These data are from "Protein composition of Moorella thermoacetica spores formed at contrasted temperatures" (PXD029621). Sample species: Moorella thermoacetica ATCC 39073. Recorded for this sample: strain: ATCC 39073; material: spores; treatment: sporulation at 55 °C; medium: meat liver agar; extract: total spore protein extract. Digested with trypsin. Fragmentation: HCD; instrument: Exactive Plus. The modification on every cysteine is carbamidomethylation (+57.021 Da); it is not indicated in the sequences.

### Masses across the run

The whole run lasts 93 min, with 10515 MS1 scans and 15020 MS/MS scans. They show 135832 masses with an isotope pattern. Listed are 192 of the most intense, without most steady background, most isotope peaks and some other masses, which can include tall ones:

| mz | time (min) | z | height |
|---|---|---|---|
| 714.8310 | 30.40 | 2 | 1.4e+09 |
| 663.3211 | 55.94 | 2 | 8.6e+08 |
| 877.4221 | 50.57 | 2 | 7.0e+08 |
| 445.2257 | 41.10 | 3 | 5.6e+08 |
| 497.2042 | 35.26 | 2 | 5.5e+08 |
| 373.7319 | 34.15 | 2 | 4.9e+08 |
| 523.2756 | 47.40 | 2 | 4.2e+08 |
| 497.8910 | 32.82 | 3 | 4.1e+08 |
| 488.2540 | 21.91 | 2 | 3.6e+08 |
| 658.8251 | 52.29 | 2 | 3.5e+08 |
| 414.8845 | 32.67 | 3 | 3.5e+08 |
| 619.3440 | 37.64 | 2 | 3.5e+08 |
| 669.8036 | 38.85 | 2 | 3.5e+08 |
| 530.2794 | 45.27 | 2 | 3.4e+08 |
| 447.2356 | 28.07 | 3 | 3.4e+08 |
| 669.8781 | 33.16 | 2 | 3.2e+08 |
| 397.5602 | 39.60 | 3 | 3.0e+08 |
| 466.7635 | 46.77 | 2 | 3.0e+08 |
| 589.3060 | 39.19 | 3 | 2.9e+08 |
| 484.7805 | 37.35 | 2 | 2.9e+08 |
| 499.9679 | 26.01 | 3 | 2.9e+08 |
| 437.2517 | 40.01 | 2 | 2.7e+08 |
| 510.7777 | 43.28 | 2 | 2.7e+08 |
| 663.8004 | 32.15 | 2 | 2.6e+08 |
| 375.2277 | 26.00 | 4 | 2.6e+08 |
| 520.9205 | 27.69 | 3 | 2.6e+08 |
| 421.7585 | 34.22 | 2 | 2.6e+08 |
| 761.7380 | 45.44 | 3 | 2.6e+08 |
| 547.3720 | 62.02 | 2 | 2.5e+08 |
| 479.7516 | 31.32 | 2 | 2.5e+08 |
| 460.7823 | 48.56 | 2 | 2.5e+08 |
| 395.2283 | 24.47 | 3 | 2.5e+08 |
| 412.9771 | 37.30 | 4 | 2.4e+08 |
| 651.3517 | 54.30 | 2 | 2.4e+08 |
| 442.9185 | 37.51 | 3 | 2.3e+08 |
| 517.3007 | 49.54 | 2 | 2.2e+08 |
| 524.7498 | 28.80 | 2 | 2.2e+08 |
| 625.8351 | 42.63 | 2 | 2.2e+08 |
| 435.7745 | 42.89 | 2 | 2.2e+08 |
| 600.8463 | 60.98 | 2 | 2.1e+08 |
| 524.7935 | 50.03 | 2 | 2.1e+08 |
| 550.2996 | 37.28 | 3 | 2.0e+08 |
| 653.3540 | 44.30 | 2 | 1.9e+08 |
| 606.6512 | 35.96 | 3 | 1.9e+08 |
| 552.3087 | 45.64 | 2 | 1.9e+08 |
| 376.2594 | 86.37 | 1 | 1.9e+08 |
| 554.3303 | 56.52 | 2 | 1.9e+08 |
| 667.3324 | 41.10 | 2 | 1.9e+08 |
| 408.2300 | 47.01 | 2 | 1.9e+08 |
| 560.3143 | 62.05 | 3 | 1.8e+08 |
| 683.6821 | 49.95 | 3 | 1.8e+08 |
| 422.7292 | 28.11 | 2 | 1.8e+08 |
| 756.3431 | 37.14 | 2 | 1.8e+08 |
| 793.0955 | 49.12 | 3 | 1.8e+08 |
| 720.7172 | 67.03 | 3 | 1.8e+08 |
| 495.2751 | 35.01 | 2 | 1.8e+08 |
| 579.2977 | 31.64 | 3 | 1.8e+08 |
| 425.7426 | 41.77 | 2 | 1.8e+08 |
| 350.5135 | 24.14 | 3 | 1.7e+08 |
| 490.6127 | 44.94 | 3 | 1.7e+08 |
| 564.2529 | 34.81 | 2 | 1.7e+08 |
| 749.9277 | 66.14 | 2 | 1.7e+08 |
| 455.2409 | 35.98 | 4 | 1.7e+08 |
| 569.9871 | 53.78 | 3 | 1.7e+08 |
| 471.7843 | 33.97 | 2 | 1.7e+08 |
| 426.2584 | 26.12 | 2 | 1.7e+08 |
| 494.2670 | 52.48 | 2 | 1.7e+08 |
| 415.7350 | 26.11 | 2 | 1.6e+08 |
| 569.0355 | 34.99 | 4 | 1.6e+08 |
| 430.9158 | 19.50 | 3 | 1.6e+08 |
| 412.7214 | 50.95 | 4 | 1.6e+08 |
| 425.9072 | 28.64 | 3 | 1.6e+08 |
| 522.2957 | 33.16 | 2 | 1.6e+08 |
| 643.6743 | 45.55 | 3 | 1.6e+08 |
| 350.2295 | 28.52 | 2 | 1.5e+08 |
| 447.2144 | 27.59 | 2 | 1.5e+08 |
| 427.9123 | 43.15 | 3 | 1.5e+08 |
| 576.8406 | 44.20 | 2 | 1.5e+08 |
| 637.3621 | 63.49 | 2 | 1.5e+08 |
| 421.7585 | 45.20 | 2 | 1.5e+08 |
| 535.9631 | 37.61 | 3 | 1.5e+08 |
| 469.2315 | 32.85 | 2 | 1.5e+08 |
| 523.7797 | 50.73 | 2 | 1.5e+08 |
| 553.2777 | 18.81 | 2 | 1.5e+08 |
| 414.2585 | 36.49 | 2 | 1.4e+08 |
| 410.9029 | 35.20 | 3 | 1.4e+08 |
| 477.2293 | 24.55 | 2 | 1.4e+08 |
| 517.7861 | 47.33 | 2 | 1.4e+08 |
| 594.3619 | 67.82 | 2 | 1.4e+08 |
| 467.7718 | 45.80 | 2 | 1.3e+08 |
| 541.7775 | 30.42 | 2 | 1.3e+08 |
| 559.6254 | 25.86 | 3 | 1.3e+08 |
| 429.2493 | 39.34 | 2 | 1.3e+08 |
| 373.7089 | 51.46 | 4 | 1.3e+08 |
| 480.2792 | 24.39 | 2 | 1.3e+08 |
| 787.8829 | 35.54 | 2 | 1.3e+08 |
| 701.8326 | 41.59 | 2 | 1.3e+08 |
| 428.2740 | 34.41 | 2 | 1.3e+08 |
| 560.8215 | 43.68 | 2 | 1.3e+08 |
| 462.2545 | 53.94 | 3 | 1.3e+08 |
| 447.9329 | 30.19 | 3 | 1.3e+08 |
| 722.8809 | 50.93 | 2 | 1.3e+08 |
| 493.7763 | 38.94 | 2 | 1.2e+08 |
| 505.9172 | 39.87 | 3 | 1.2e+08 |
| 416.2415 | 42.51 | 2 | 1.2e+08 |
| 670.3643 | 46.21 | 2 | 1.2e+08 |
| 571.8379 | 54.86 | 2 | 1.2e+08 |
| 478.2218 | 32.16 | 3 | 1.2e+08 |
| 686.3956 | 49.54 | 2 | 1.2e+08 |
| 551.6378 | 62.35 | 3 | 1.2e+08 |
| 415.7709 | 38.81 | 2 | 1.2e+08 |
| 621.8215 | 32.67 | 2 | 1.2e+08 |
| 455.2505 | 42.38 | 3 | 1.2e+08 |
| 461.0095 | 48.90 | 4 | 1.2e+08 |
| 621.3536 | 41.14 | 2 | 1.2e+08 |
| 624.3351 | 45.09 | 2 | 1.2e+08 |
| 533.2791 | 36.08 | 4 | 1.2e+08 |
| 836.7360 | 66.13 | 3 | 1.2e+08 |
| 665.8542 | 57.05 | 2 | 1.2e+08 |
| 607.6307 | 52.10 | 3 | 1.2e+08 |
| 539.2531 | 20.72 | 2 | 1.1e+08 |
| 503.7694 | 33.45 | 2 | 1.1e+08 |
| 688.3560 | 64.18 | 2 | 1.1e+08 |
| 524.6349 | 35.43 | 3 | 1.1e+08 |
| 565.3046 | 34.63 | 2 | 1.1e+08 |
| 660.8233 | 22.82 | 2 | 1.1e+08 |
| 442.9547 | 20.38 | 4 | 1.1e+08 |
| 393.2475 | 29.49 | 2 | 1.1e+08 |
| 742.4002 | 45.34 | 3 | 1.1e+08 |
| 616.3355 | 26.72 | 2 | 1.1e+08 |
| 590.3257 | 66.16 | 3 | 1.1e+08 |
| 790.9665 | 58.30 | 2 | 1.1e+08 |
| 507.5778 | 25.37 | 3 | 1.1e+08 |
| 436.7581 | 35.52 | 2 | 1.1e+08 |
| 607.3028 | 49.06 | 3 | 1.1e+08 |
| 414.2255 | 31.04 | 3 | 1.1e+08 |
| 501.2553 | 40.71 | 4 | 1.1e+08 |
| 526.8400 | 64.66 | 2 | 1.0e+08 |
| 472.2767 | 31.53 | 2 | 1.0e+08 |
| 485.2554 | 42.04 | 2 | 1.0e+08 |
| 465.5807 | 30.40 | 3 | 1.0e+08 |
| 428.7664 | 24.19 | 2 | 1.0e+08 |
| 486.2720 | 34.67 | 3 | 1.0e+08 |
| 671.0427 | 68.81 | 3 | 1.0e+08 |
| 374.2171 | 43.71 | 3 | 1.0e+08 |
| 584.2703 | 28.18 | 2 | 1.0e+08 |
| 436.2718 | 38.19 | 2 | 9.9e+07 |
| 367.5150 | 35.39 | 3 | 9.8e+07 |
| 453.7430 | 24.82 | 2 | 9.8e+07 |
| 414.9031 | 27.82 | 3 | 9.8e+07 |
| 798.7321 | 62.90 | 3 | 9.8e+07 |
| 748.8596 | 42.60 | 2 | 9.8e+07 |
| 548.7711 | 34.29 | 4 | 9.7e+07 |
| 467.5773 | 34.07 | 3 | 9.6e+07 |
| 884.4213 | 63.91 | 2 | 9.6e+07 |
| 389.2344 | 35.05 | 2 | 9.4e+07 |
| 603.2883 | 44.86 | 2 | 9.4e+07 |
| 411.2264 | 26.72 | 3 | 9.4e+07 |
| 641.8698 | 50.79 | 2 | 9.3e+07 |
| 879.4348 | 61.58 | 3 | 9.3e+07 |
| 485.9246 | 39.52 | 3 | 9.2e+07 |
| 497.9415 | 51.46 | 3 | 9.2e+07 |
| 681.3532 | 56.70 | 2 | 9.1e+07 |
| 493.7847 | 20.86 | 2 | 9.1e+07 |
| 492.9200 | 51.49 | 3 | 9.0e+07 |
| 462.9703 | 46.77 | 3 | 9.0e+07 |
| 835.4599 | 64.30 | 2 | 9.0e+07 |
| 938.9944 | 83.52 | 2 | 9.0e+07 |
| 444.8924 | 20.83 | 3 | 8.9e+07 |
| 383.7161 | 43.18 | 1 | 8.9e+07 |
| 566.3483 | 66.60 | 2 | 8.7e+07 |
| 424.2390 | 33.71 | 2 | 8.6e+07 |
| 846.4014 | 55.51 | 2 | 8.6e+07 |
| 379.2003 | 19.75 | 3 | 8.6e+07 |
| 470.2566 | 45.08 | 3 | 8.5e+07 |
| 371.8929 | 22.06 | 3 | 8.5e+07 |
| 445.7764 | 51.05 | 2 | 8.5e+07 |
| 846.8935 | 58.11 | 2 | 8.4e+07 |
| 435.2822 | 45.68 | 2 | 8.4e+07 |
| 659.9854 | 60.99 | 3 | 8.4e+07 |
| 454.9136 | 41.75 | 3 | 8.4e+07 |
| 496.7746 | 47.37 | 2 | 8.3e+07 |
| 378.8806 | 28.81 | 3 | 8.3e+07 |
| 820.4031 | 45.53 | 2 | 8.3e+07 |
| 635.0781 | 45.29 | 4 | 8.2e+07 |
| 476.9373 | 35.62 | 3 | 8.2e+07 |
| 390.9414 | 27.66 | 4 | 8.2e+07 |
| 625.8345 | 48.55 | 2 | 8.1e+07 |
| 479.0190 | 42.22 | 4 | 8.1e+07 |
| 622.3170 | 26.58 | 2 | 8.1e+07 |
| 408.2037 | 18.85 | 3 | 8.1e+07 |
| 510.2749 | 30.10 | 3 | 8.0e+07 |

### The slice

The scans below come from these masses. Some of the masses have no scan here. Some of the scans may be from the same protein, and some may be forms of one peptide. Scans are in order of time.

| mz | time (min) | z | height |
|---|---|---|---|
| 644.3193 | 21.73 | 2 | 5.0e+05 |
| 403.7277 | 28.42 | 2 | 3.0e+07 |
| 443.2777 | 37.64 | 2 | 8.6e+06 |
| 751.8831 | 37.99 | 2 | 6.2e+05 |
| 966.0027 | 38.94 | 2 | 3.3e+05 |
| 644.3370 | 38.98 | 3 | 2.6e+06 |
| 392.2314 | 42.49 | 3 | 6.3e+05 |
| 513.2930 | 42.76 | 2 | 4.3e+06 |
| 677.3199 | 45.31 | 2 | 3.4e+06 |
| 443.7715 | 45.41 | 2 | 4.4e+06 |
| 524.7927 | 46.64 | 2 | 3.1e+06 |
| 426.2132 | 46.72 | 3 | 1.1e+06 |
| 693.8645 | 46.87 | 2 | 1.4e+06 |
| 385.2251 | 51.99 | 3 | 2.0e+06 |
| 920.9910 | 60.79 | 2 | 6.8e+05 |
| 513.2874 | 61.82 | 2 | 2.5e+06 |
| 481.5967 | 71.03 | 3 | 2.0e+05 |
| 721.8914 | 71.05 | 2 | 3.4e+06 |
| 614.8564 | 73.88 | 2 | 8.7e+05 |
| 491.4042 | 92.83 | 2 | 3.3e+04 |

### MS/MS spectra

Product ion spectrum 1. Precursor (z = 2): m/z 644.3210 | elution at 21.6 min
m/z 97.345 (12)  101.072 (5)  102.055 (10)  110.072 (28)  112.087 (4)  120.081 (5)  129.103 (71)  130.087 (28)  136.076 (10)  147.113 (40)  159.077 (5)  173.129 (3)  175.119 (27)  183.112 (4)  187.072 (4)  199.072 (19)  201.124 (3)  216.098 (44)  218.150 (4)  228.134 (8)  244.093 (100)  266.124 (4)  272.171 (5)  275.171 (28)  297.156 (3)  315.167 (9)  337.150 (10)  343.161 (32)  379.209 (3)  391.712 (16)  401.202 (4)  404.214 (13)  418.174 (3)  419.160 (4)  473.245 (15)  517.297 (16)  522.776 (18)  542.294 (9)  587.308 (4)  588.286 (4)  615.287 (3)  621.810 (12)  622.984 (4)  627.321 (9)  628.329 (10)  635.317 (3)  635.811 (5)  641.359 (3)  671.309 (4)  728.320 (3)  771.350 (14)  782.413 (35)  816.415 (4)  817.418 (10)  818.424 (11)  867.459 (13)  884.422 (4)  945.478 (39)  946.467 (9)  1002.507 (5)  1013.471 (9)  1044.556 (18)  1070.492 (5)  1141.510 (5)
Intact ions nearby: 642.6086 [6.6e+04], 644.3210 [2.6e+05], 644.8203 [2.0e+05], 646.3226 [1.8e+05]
ID: (pyro)-QAGM(ox)ERVLEQK (confidence 0.50)
Source protein: Chromosome partition protein Smc (smc_5, A0A1J5NRD1, Neomoorella thermoacetica), if the peptide is right
Peak assignments:
147.113 → y1
275.171 → y2
404.214 → y3
517.297 → y4
771.350 → b7
884.422 → b8
1013.471 → b9
129.103 → y1-H2O
130.087 → y1-NH3
635.317 → precursor-H2O²⁺
635.811 → precursor-NH3²⁺
101.072 → Imm-Q
102.055 → Imm-E
112.087 → Imm-R-NH3

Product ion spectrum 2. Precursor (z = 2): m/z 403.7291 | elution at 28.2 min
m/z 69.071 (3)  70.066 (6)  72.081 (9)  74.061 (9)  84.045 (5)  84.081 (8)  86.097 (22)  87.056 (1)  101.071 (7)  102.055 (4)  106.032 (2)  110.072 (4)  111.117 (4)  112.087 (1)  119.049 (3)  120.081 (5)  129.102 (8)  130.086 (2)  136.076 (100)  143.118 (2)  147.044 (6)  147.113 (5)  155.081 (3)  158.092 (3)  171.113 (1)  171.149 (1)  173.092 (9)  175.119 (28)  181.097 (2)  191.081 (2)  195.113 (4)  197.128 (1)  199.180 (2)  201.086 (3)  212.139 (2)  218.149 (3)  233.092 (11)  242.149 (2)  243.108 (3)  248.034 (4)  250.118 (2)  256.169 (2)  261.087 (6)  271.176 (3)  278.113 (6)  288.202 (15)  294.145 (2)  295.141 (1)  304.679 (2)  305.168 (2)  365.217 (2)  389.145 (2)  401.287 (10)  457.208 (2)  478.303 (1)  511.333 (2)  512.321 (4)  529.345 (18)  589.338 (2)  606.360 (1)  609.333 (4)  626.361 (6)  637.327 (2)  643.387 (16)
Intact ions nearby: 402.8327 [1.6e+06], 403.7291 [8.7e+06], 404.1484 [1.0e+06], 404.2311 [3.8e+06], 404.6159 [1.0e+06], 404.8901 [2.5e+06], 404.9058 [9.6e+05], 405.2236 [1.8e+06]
ID: no confident match

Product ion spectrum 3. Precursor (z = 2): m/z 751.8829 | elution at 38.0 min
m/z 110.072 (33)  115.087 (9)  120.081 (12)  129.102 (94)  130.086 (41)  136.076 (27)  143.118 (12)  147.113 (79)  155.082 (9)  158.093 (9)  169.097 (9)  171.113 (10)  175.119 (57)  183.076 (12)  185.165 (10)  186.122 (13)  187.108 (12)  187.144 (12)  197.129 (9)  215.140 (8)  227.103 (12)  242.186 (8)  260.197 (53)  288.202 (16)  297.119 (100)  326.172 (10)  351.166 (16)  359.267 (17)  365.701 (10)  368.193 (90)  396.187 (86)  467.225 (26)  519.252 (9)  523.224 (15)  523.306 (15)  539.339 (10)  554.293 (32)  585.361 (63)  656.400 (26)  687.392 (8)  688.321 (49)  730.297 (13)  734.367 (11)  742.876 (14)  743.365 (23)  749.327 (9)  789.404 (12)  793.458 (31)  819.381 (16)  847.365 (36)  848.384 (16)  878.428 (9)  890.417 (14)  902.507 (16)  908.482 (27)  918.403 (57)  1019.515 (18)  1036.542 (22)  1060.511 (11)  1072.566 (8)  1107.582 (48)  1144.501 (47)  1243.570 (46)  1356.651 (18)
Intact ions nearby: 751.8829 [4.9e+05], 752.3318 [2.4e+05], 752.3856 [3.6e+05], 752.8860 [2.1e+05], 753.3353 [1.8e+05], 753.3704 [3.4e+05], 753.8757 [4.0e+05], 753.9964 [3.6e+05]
ID: no confident match

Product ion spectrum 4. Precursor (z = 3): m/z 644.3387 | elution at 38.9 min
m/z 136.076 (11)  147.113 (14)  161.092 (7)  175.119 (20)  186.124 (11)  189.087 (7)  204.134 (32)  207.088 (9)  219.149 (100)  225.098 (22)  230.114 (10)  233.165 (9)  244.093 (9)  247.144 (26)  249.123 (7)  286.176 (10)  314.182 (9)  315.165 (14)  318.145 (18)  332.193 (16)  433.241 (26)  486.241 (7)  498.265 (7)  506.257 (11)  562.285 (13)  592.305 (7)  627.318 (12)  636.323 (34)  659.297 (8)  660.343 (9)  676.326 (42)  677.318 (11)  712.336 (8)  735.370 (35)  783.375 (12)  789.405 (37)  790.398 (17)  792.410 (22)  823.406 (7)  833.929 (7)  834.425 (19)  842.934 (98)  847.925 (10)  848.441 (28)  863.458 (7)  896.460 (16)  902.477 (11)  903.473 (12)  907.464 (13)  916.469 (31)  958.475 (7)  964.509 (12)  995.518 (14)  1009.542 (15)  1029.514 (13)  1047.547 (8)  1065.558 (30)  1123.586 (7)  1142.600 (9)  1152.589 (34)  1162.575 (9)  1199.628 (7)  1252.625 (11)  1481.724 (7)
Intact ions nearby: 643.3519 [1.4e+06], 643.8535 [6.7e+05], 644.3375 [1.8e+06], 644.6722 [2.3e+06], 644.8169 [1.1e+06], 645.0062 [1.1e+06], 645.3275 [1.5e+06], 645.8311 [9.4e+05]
ID: VFTNNRPEAIINETQGK (confidence 0.99)
Source protein: DNA methylase N-4/N-6 (Moth_0639, Q2RKS2)
Peak assignments:
147.113 → y1
204.134 → y2
332.193 → y3
433.241 → y4
562.285 → y5
676.326 → y6
789.405 → y7
1199.628 → y11
792.410 → y14²⁺
842.934 → y15²⁺
916.469 → y16²⁺
247.144 → b2
958.475 → b8
1029.514 → b9
1142.600 → b10
186.124 → y2-H2O
314.182 → y3-H2O
315.165 → y3-NH3
659.297 → y6-NH3
833.929 → y15-H2O²⁺
834.425 → y15-NH3²⁺
907.464 → y16-H2O²⁺
506.257 → b9-H2O²⁺
219.149 → a2
230.114 → TQ internal
244.093 → NE internal
249.123 → FT internal
486.241 → TNNR internal
Probable second peptide in the scan: HSTTGEILFER (2+, m/z 645.33): y1 175.119, b2 225.098, y7 863.458, y8 964.509, y9 1065.558, y10 1152.589

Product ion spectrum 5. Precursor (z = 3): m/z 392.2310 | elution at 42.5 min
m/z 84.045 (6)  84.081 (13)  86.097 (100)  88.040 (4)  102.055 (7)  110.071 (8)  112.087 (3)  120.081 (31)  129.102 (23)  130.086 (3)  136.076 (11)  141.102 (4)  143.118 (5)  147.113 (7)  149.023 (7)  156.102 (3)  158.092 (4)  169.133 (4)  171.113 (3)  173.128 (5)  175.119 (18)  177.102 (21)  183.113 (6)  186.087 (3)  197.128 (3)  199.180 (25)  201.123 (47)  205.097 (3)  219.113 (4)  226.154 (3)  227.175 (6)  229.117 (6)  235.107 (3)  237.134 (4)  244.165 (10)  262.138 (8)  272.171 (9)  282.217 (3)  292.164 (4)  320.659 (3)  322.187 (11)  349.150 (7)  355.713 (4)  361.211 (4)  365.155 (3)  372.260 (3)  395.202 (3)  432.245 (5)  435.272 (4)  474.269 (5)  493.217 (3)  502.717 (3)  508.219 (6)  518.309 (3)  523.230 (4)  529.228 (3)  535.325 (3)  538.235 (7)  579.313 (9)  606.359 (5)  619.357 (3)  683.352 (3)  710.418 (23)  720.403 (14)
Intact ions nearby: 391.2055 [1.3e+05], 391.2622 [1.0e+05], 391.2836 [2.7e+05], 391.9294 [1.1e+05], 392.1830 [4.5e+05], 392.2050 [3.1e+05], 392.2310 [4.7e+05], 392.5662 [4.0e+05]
ID: DLIINAYKPK (confidence 0.99)
Source protein: DNA methylase N-4/N-6 (Moth_0639, Q2RKS2)
Peak assignments:
147.113 → y1
244.165 → y2
372.260 → y3
535.325 → y4
606.359 → y5
720.403 → y6
229.117 → b2
129.102 → y1-H2O
130.086 → y1-NH3
226.154 → y2-H2O
88.040 → a1
201.123 → a2
349.150 → NAY internal
84.081 → Imm-K-NH3
86.097 → Imm-L/I
136.076 → Imm-Y

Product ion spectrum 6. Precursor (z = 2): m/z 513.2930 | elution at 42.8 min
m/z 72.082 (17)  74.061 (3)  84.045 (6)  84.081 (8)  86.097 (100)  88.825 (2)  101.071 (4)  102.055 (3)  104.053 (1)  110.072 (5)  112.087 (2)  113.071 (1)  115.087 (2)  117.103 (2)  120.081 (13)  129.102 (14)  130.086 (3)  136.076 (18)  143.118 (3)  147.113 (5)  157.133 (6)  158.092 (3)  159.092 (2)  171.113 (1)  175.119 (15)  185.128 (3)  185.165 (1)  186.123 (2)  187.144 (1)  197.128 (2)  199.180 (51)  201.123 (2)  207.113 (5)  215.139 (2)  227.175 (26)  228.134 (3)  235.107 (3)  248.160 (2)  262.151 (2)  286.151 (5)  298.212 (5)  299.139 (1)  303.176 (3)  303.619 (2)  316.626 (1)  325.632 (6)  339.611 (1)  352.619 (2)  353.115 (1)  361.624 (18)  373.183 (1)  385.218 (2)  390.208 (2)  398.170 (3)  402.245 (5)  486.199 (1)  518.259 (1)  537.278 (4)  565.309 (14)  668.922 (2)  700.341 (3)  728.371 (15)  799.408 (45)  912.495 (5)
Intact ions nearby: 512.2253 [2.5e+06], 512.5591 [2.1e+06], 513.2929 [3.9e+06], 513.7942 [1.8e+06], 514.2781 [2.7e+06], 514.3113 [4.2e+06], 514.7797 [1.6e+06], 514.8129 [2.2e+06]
ID: LLAYYVQR (confidence 0.99)
Source protein: DNA methylase N-4/N-6 (Moth_0639, Q2RKS2)
Peak assignments:
175.119 → y1
303.176 → y2
402.245 → y3
565.309 → y4
728.371 → y5
799.408 → y6
912.495 → y7
227.175 → b2
298.212 → b3
158.092 → y1-NH3
286.151 → y2-NH3
385.218 → y3-NH3
199.180 → a2
157.133 → LA-CO internal
185.128 → LA internal
207.113 → AY-CO internal
228.134 → VQ internal
235.107 → AY internal
398.170 → AYY internal
72.082 → Imm-V
84.045 → Imm-Q-NH3
86.097 → Imm-L/I
101.071 → Imm-Q
112.087 → Imm-R-NH3
136.076 → Imm-Y

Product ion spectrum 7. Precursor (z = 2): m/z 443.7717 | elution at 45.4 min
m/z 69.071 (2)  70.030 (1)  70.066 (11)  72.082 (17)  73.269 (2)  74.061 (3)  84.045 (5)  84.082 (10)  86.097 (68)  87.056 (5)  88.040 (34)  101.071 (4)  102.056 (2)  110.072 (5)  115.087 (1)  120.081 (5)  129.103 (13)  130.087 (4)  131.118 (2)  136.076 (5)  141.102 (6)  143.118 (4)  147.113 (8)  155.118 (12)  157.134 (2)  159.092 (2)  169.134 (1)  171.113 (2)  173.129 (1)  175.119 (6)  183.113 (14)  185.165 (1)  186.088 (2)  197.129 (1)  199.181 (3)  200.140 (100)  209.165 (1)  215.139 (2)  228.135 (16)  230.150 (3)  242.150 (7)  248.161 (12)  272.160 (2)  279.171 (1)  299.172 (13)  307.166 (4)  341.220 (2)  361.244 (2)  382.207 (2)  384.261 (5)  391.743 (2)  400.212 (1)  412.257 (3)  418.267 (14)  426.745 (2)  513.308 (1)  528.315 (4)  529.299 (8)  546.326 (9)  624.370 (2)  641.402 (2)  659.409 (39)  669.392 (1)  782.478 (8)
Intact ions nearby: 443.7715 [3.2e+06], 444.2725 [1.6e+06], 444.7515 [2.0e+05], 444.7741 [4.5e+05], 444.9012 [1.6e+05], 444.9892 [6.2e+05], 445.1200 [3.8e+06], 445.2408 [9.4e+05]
ID: NILQGLTK (confidence 0.99)
Source protein: DNA methylase N-4/N-6 (Moth_0639, Q2RKS2)
Peak assignments:
147.113 → y1
248.161 → y2
361.244 → y3
418.267 → y4
546.326 → y5
659.409 → y6
228.135 → b2
341.220 → b3
129.103 → y1-H2O
130.087 → y1-NH3
230.150 → y2-H2O
528.315 → y5-H2O
529.299 → y5-NH3
641.402 → y6-H2O
87.056 → a1
200.140 → a2
143.118 → GL-CO internal
171.113 → GL internal
186.088 → QG internal
197.129 → LT-H2O internal
215.139 → LT internal
242.150 → LQ internal
272.160 → GLT internal
299.172 → LQG internal
412.257 → ILQG internal
74.061 → Imm-T
84.045 → Imm-Q-NH3
84.082 → Imm-K-NH3
86.097 → Imm-L/I
101.071 → Imm-Q

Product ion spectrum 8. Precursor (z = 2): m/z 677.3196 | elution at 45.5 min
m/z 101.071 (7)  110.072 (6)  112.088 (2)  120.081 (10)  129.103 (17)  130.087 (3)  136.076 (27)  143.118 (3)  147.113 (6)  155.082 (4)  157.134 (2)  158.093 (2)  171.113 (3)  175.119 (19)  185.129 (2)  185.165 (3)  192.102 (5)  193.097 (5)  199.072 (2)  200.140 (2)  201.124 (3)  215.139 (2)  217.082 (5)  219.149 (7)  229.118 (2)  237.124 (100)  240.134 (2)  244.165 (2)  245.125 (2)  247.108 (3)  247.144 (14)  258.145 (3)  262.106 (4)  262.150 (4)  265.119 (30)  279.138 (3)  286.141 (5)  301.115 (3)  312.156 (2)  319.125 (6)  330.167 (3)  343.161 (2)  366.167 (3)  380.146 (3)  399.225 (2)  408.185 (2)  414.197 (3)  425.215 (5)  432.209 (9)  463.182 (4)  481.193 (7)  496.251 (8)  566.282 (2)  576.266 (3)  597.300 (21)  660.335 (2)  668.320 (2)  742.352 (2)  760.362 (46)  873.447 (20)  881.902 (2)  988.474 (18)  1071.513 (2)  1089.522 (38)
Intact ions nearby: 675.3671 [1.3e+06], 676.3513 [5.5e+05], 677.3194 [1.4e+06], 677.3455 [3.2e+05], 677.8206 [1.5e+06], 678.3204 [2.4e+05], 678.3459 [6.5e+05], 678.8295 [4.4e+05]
ID: TYTDIYTAYSR (confidence 0.99)
Source protein: DNA methylase N-4/N-6 (Moth_0639, Q2RKS2)
Peak assignments:
175.119 → y1
262.150 → y2
425.215 → y3
496.251 → y4
597.300 → y5
760.362 → y6
873.447 → y7
988.474 → y8
1089.522 → y9
265.119 → b2
366.167 → b3
481.193 → b4
158.093 → y1-NH3
245.125 → y2-NH3
408.185 → y3-NH3
742.352 → y6-H2O
1071.513 → y9-H2O
247.108 → b2-H2O
463.182 → b4-H2O
576.266 → b5-H2O
237.124 → a2
668.320 → precursor-H2O²⁺
199.072 → TD-H2O internal
201.124 → DI-CO internal
217.082 → TD internal
229.118 → DI internal
312.156 → TDI-H2O internal
330.167 → TDI internal
380.146 → YTD internal
112.088 → Imm-R-NH3
136.076 → Imm-Y

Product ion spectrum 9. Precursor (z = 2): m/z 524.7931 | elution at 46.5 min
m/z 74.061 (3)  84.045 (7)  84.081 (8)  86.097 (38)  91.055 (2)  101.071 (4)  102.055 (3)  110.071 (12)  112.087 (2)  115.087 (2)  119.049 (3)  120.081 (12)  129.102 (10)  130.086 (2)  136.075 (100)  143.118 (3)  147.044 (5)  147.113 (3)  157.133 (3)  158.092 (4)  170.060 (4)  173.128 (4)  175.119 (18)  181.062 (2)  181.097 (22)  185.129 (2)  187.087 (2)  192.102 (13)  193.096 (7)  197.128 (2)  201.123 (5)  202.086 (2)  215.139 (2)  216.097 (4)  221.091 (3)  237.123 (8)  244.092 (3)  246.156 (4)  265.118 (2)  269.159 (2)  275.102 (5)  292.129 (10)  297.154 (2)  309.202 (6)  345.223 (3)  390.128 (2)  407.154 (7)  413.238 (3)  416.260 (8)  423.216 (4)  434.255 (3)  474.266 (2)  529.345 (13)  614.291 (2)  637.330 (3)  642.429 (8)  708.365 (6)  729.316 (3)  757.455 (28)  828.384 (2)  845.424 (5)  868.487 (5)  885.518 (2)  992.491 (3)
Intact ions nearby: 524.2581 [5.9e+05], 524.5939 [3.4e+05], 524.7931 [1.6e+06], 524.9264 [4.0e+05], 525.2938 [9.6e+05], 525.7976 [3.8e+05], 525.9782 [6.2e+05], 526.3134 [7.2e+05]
ID: YQDILAVAR (confidence 0.99)
Source protein: DNA methylase N-4/N-6 (Moth_0639, Q2RKS2)
Peak assignments:
175.119 → y1
246.156 → y2
345.223 → y3
416.260 → y4
529.345 → y5
642.429 → y6
757.455 → y7
885.518 → y8
292.129 → b2
407.154 → b3
158.092 → y1-NH3
868.487 → y8-NH3
434.255 → y8-H2O²⁺
275.102 → b2-NH3
390.128 → b3-NH3
157.133 → LA-CO internal
185.129 → LA internal
216.097 → QD-CO internal
244.092 → QD internal
413.238 → DILA internal
84.045 → Imm-Q-NH3
86.097 → Imm-L/I
101.071 → Imm-Q
112.087 → Imm-R-NH3
136.075 → Imm-Y

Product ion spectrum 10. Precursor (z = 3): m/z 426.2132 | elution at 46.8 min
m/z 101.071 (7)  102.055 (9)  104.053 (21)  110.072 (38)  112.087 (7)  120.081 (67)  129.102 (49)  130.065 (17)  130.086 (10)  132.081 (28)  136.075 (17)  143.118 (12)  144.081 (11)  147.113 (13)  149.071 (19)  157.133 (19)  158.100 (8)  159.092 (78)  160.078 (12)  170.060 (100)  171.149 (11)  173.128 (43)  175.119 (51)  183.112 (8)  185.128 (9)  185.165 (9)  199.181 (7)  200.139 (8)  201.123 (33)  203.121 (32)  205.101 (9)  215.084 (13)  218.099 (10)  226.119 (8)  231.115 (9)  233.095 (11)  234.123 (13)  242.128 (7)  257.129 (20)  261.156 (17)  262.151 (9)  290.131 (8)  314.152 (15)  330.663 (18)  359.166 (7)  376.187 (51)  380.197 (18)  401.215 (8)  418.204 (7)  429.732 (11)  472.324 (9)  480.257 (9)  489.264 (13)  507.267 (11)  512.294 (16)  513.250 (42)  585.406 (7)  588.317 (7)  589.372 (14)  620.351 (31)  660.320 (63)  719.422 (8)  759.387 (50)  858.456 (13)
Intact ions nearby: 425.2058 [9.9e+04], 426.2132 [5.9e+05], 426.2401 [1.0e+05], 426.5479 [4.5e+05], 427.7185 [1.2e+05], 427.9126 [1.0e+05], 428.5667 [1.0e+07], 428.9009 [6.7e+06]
ID: WMTVVFHNSR (confidence 0.99)
Source protein: DNA methylase N-4/N-6 (Moth_0639, Q2RKS2)
Peak assignments:
175.119 → y1
262.151 → y2
513.250 → y4
257.129 → y4²⁺
660.320 → y5
330.663 → y5²⁺
759.387 → y6
380.197 → y6²⁺
858.456 → y7
429.732 → y7²⁺
480.257 → y8²⁺
359.166 → y3-NH3
290.131 → a2
173.128 → TV-CO internal
183.112 → TV-H2O internal
201.123 → TV internal
205.101 → MT-CO internal
215.084 → MT-H2O internal
233.095 → MT internal
104.053 → Imm-M
110.072 → Imm-H
112.087 → Imm-R-NH3
120.081 → Imm-F
159.092 → Imm-W

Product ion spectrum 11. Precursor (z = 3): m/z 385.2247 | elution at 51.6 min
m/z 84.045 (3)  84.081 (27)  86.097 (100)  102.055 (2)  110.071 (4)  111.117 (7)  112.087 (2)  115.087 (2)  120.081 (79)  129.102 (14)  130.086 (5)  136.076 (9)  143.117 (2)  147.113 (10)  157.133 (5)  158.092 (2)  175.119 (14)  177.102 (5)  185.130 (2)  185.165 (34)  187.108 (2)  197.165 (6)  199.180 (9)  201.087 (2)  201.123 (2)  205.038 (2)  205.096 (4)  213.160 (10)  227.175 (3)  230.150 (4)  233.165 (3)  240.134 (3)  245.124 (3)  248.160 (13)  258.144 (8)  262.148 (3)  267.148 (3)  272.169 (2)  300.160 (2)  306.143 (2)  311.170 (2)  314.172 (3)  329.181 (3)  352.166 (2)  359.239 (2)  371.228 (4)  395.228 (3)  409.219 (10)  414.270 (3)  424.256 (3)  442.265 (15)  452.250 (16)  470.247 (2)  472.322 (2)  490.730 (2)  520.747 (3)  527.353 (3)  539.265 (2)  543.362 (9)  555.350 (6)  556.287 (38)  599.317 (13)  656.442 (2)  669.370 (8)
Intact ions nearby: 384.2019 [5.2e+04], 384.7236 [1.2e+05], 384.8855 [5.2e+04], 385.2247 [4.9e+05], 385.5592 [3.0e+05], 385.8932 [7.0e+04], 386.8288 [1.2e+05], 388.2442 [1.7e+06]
ID: KEALIFGFTK (confidence 0.99)
Source protein: DNA methylase N-4/N-6 (Moth_0639, Q2RKS2)
Peak assignments:
147.113 → y1
248.160 → y2
395.228 → y3
452.250 → y4
599.317 → y5
300.160 → y5²⁺
258.144 → b2
329.181 → b3
442.265 → b4
555.350 → b5
129.102 → y1-H2O
130.086 → y1-NH3
240.134 → b2-H2O
311.170 → b3-H2O
424.256 → b4-H2O
230.150 → a2
414.270 → a4
527.353 → a5
157.133 → AL-CO internal
177.102 → FG-CO internal
185.130 → AL internal
201.087 → EA internal
205.096 → FG internal
306.143 → GFT internal
314.172 → EAL internal
352.166 → FGF internal
84.045 → Imm-E-H2O
84.081 → Imm-K-NH3
86.097 → Imm-L/I
102.055 → Imm-E
120.081 → Imm-F
Probable second peptide in the scan: LLAILAR (2+, m/z 385.27): y1 175.119, b2 227.175, y3 359.239, y4 472.322, y5 543.362, y6 656.442

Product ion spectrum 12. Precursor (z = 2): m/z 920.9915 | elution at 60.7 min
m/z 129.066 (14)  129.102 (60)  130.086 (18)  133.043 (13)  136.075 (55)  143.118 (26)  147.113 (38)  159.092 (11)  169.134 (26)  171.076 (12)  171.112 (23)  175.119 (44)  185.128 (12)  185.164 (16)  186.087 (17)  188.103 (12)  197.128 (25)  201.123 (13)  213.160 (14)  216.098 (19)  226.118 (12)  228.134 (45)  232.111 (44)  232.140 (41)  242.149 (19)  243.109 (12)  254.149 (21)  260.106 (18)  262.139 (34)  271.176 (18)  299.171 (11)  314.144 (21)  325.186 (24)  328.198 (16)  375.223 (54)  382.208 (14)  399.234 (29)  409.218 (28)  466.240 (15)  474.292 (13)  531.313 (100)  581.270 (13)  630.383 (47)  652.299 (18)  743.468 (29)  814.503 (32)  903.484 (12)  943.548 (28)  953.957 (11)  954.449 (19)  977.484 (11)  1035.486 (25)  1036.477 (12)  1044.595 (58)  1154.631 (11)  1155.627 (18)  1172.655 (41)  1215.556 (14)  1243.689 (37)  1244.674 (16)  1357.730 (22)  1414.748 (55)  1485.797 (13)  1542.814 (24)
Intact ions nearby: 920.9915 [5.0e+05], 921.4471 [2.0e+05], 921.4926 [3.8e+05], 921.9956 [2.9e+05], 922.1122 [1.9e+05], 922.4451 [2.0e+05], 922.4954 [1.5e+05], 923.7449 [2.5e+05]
ID: GLGAGAGNAQTEALVGVLDK (confidence 0.99)
Source protein: 4-hydroxy-2-oxovalerate aldolase (Moth_1775, Q2RHL3)
Peak assignments:
147.113 → y1
262.139 → y2
375.223 → y3
474.292 → y4
531.313 → y5
630.383 → y6
743.468 → y7
814.503 → y8
943.548 → y9
1044.595 → y10
1172.655 → y11
1243.689 → y12
1357.730 → y13
1414.748 → y14
1485.797 → y15
1542.814 → y16
171.112 → b2
228.134 → b3
299.171 → b4
129.102 → y1-H2O
130.086 → y1-NH3
1154.631 → y11-H2O
1155.627 → y11-NH3
409.218 → b6-H2O
466.240 → b7-H2O
581.270 → b8-NH3
652.299 → b9-NH3
143.118 → a2
271.176 → a4
129.066 → GA internal
185.128 → AL internal
185.164 → LV-CO internal
186.087 → NA internal
213.160 → LV internal
242.149 → LGA internal
243.109 → AGN internal
314.144 → NAQ internal

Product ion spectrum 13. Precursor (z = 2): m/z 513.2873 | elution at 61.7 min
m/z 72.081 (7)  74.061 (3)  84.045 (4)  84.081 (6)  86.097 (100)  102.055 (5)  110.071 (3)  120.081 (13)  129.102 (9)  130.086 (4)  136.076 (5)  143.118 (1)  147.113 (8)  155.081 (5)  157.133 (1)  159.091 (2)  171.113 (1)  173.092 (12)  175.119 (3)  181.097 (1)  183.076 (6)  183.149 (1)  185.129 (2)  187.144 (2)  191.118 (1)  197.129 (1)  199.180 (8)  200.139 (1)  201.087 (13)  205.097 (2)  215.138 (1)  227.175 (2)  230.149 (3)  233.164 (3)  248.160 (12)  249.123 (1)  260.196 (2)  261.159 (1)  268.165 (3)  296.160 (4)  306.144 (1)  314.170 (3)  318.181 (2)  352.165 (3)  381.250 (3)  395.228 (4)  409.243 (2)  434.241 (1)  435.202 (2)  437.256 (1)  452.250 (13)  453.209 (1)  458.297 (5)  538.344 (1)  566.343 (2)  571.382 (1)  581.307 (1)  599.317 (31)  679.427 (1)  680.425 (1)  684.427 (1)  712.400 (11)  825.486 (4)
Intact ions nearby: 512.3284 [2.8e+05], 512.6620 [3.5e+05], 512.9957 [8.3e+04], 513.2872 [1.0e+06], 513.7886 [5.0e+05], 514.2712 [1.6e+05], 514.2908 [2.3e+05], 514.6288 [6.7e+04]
Compared with scan 11, the neutral mass is about 128.09 Da lighter. Recurring here: that scan's y1, y2, y3, y4 and y5. Moved by the same mass: scan 11's b3 to 201.087 (b2 here), b4 to 314.170 (b3 here).
ID: EALIFGFTK (confidence 0.99)
Source protein: DNA methylase N-4/N-6 (Moth_0639, Q2RKS2)
Peak assignments:
147.113 → y1
248.160 → y2
395.228 → y3
452.250 → y4
599.317 → y5
712.400 → y6
825.486 → y7
201.087 → b2
314.170 → b3
129.102 → y1-H2O
130.086 → y1-NH3
230.149 → y2-H2O
434.241 → y4-H2O
581.307 → y5-H2O
183.076 → b2-H2O
296.160 → b3-H2O
409.243 → b4-H2O
102.055 → a1
173.092 → a2
157.133 → AL-CO internal
185.129 → AL internal
199.180 → LI-CO internal
205.097 → FG internal
227.175 → LI internal
233.164 → IF-CO internal
249.123 → FT internal
261.159 → IF internal
306.144 → GFT internal
318.181 → IFG internal
352.165 → FGF internal
453.209 → FGFT internal
74.061 → Imm-T
84.045 → Imm-E-H2O
84.081 → Imm-K-NH3
86.097 → Imm-L/I
120.081 → Imm-F
Probable second peptide in the scan: IQRPAIATLIPTLK (3+, m/z 512.33): y2 260.196, y4 458.297, b5 566.343, y5 571.382, b6 679.427

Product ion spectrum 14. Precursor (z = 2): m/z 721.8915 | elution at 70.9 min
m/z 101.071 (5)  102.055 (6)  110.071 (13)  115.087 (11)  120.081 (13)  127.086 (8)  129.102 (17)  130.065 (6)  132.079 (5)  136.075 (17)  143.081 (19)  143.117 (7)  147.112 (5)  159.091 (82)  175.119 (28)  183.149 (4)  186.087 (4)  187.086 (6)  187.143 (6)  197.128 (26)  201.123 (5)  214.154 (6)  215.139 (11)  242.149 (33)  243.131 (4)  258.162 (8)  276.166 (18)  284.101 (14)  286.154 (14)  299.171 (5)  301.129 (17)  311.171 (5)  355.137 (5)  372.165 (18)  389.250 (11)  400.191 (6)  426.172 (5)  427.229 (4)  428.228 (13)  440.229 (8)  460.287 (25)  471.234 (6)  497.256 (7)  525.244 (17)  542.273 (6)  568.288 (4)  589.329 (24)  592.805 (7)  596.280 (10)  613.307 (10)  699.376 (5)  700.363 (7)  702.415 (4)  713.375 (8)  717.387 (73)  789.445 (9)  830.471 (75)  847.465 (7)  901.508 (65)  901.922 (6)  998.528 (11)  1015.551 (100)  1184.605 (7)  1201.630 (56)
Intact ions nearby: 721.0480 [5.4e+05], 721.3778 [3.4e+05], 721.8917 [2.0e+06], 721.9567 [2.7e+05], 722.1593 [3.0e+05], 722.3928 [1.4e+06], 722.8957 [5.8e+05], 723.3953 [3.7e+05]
ID: AAVWNAIQEAITR (confidence 0.99)
Source protein: DNA methylase N-4/N-6 (Moth_0639, Q2RKS2)
Peak assignments:
175.119 → y1
276.166 → y2
389.250 → y3
460.287 → y4
589.329 → y5
717.387 → y6
830.471 → y7
901.508 → y8
1015.551 → y9
1201.630 → y10
143.081 → b2
242.149 → b3
428.228 → b4
542.273 → b5
613.307 → b6
699.376 → y6-H2O
700.363 → y6-NH3
998.528 → y9-NH3
1184.605 → y10-NH3
592.805 → y10-NH3²⁺
525.244 → b5-NH3
596.280 → b6-NH3
115.087 → a2
214.154 → a3
713.375 → precursor-NH3²⁺
186.087 → NA internal
187.143 → IT-CO internal
197.128 → IT-H2O internal
215.139 → IT internal
286.154 → VW internal
299.171 → NAI internal
301.129 → WN internal
372.165 → WNA internal
427.229 → NAIQ internal
471.234 → AVWN internal
101.071 → Imm-Q
102.055 → Imm-E
159.091 → Imm-W

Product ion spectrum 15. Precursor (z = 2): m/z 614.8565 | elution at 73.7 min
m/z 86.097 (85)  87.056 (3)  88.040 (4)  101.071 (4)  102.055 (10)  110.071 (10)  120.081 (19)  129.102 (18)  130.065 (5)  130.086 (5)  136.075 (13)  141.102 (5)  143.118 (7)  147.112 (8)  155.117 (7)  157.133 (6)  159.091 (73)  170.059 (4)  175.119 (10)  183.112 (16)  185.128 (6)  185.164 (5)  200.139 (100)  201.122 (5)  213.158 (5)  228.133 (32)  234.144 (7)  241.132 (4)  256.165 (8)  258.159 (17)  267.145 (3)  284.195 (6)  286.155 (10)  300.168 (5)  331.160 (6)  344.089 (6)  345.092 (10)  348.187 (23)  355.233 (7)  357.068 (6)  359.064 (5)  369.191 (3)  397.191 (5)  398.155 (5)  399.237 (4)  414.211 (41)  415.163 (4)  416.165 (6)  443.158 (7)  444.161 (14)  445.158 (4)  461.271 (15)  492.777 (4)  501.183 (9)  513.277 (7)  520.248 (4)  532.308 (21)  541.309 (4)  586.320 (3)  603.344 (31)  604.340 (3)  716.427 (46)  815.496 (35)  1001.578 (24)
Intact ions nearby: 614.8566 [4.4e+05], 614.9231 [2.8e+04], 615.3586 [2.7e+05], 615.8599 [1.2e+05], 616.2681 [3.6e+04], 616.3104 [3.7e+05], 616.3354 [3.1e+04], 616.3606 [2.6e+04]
ID: NLWVLAALNSK (confidence 0.99)
Source protein: DNA methylase N-4/N-6 (Moth_0639, Q2RKS2)
Peak assignments:
147.112 → y1
234.144 → y2
348.187 → y3
461.271 → y4
532.308 → y5
603.344 → y6
716.427 → y7
815.496 → y8
1001.578 → y9
228.133 → b2
414.211 → b3
513.277 → b4
129.102 → y1-H2O
130.086 → y1-NH3
331.160 → y3-NH3
586.320 → y6-NH3
492.777 → y9-NH3²⁺
87.056 → a1
200.139 → a2
157.133 → LA-CO internal
185.128 → LA internal
185.164 → VL-CO internal
213.158 → VL internal
256.165 → LAA internal
258.159 → WV-CO internal
284.195 → VLA internal
286.155 → WV internal
300.168 → LW internal
355.233 → VLAA internal
399.237 → LWV internal
86.097 → Imm-L/I
159.091 → Imm-W

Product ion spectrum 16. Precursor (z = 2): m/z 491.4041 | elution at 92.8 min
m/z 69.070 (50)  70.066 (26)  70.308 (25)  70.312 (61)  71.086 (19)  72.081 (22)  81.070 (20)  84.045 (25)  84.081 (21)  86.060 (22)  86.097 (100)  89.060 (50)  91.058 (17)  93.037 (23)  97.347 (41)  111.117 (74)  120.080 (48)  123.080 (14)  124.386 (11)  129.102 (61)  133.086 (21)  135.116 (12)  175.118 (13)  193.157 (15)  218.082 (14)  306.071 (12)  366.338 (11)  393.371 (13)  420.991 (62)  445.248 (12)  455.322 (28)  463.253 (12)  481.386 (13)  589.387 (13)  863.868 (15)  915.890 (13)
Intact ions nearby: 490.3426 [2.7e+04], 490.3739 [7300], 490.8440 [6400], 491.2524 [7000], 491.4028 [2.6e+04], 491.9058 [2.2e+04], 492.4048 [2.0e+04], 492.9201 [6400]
ID: unassigned

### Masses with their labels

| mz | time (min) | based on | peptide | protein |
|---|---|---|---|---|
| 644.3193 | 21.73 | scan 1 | (pyro)-QAGM(ox)ERVLEQK (only a guess) | Chromosome partition protein Smc (A0A1J5NRD1), if the peptide is right |
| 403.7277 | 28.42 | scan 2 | unknown | - |
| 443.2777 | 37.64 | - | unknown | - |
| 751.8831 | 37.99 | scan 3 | unknown | - |
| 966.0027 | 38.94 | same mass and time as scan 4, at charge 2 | VFTNNRPEAIINETQGK | DNA methylase N-4/N-6 (Q2RKS2) |
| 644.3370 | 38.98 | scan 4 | VFTNNRPEAIINETQGK | DNA methylase N-4/N-6 (Q2RKS2) |
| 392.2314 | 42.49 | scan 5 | DLIINAYKPK | DNA methylase N-4/N-6 (Q2RKS2) |
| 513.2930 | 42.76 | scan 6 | LLAYYVQR | DNA methylase N-4/N-6 (Q2RKS2) |
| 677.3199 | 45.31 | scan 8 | TYTDIYTAYSR | DNA methylase N-4/N-6 (Q2RKS2) |
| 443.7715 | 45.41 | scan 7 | NILQGLTK | DNA methylase N-4/N-6 (Q2RKS2) |
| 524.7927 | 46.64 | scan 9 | YQDILAVAR | DNA methylase N-4/N-6 (Q2RKS2) |
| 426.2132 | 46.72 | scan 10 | WMTVVFHNSR | DNA methylase N-4/N-6 (Q2RKS2) |
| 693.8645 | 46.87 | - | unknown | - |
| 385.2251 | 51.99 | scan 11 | KEALIFGFTK | DNA methylase N-4/N-6 (Q2RKS2) |
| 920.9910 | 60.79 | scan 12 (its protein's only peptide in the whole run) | GLGAGAGNAQTEALVGVLDK | Moth_1775 (rests on one peptide) |
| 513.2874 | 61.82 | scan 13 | EALIFGFTK | DNA methylase N-4/N-6 (Q2RKS2) |
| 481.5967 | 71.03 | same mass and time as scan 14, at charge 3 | AAVWNAIQEAITR | DNA methylase N-4/N-6 (Q2RKS2) |
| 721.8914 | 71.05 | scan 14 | AAVWNAIQEAITR | DNA methylase N-4/N-6 (Q2RKS2) |
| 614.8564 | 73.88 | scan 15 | NLWVLAALNSK | DNA methylase N-4/N-6 (Q2RKS2) |
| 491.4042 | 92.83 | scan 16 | unknown | - |

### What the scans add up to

- Scans 4, 5, 6, 7, 8, 9, 10, 11, 13, 14 and 15: 11 peptides of DNA methylase N-4/N-6 (Moth_0639, Q2RKS2). These scans cover residues 349-359, 418-425, 490-506, 531-553, 583-592, 636-643, 721-731, 801-810 and 817-825 of its 852 residues.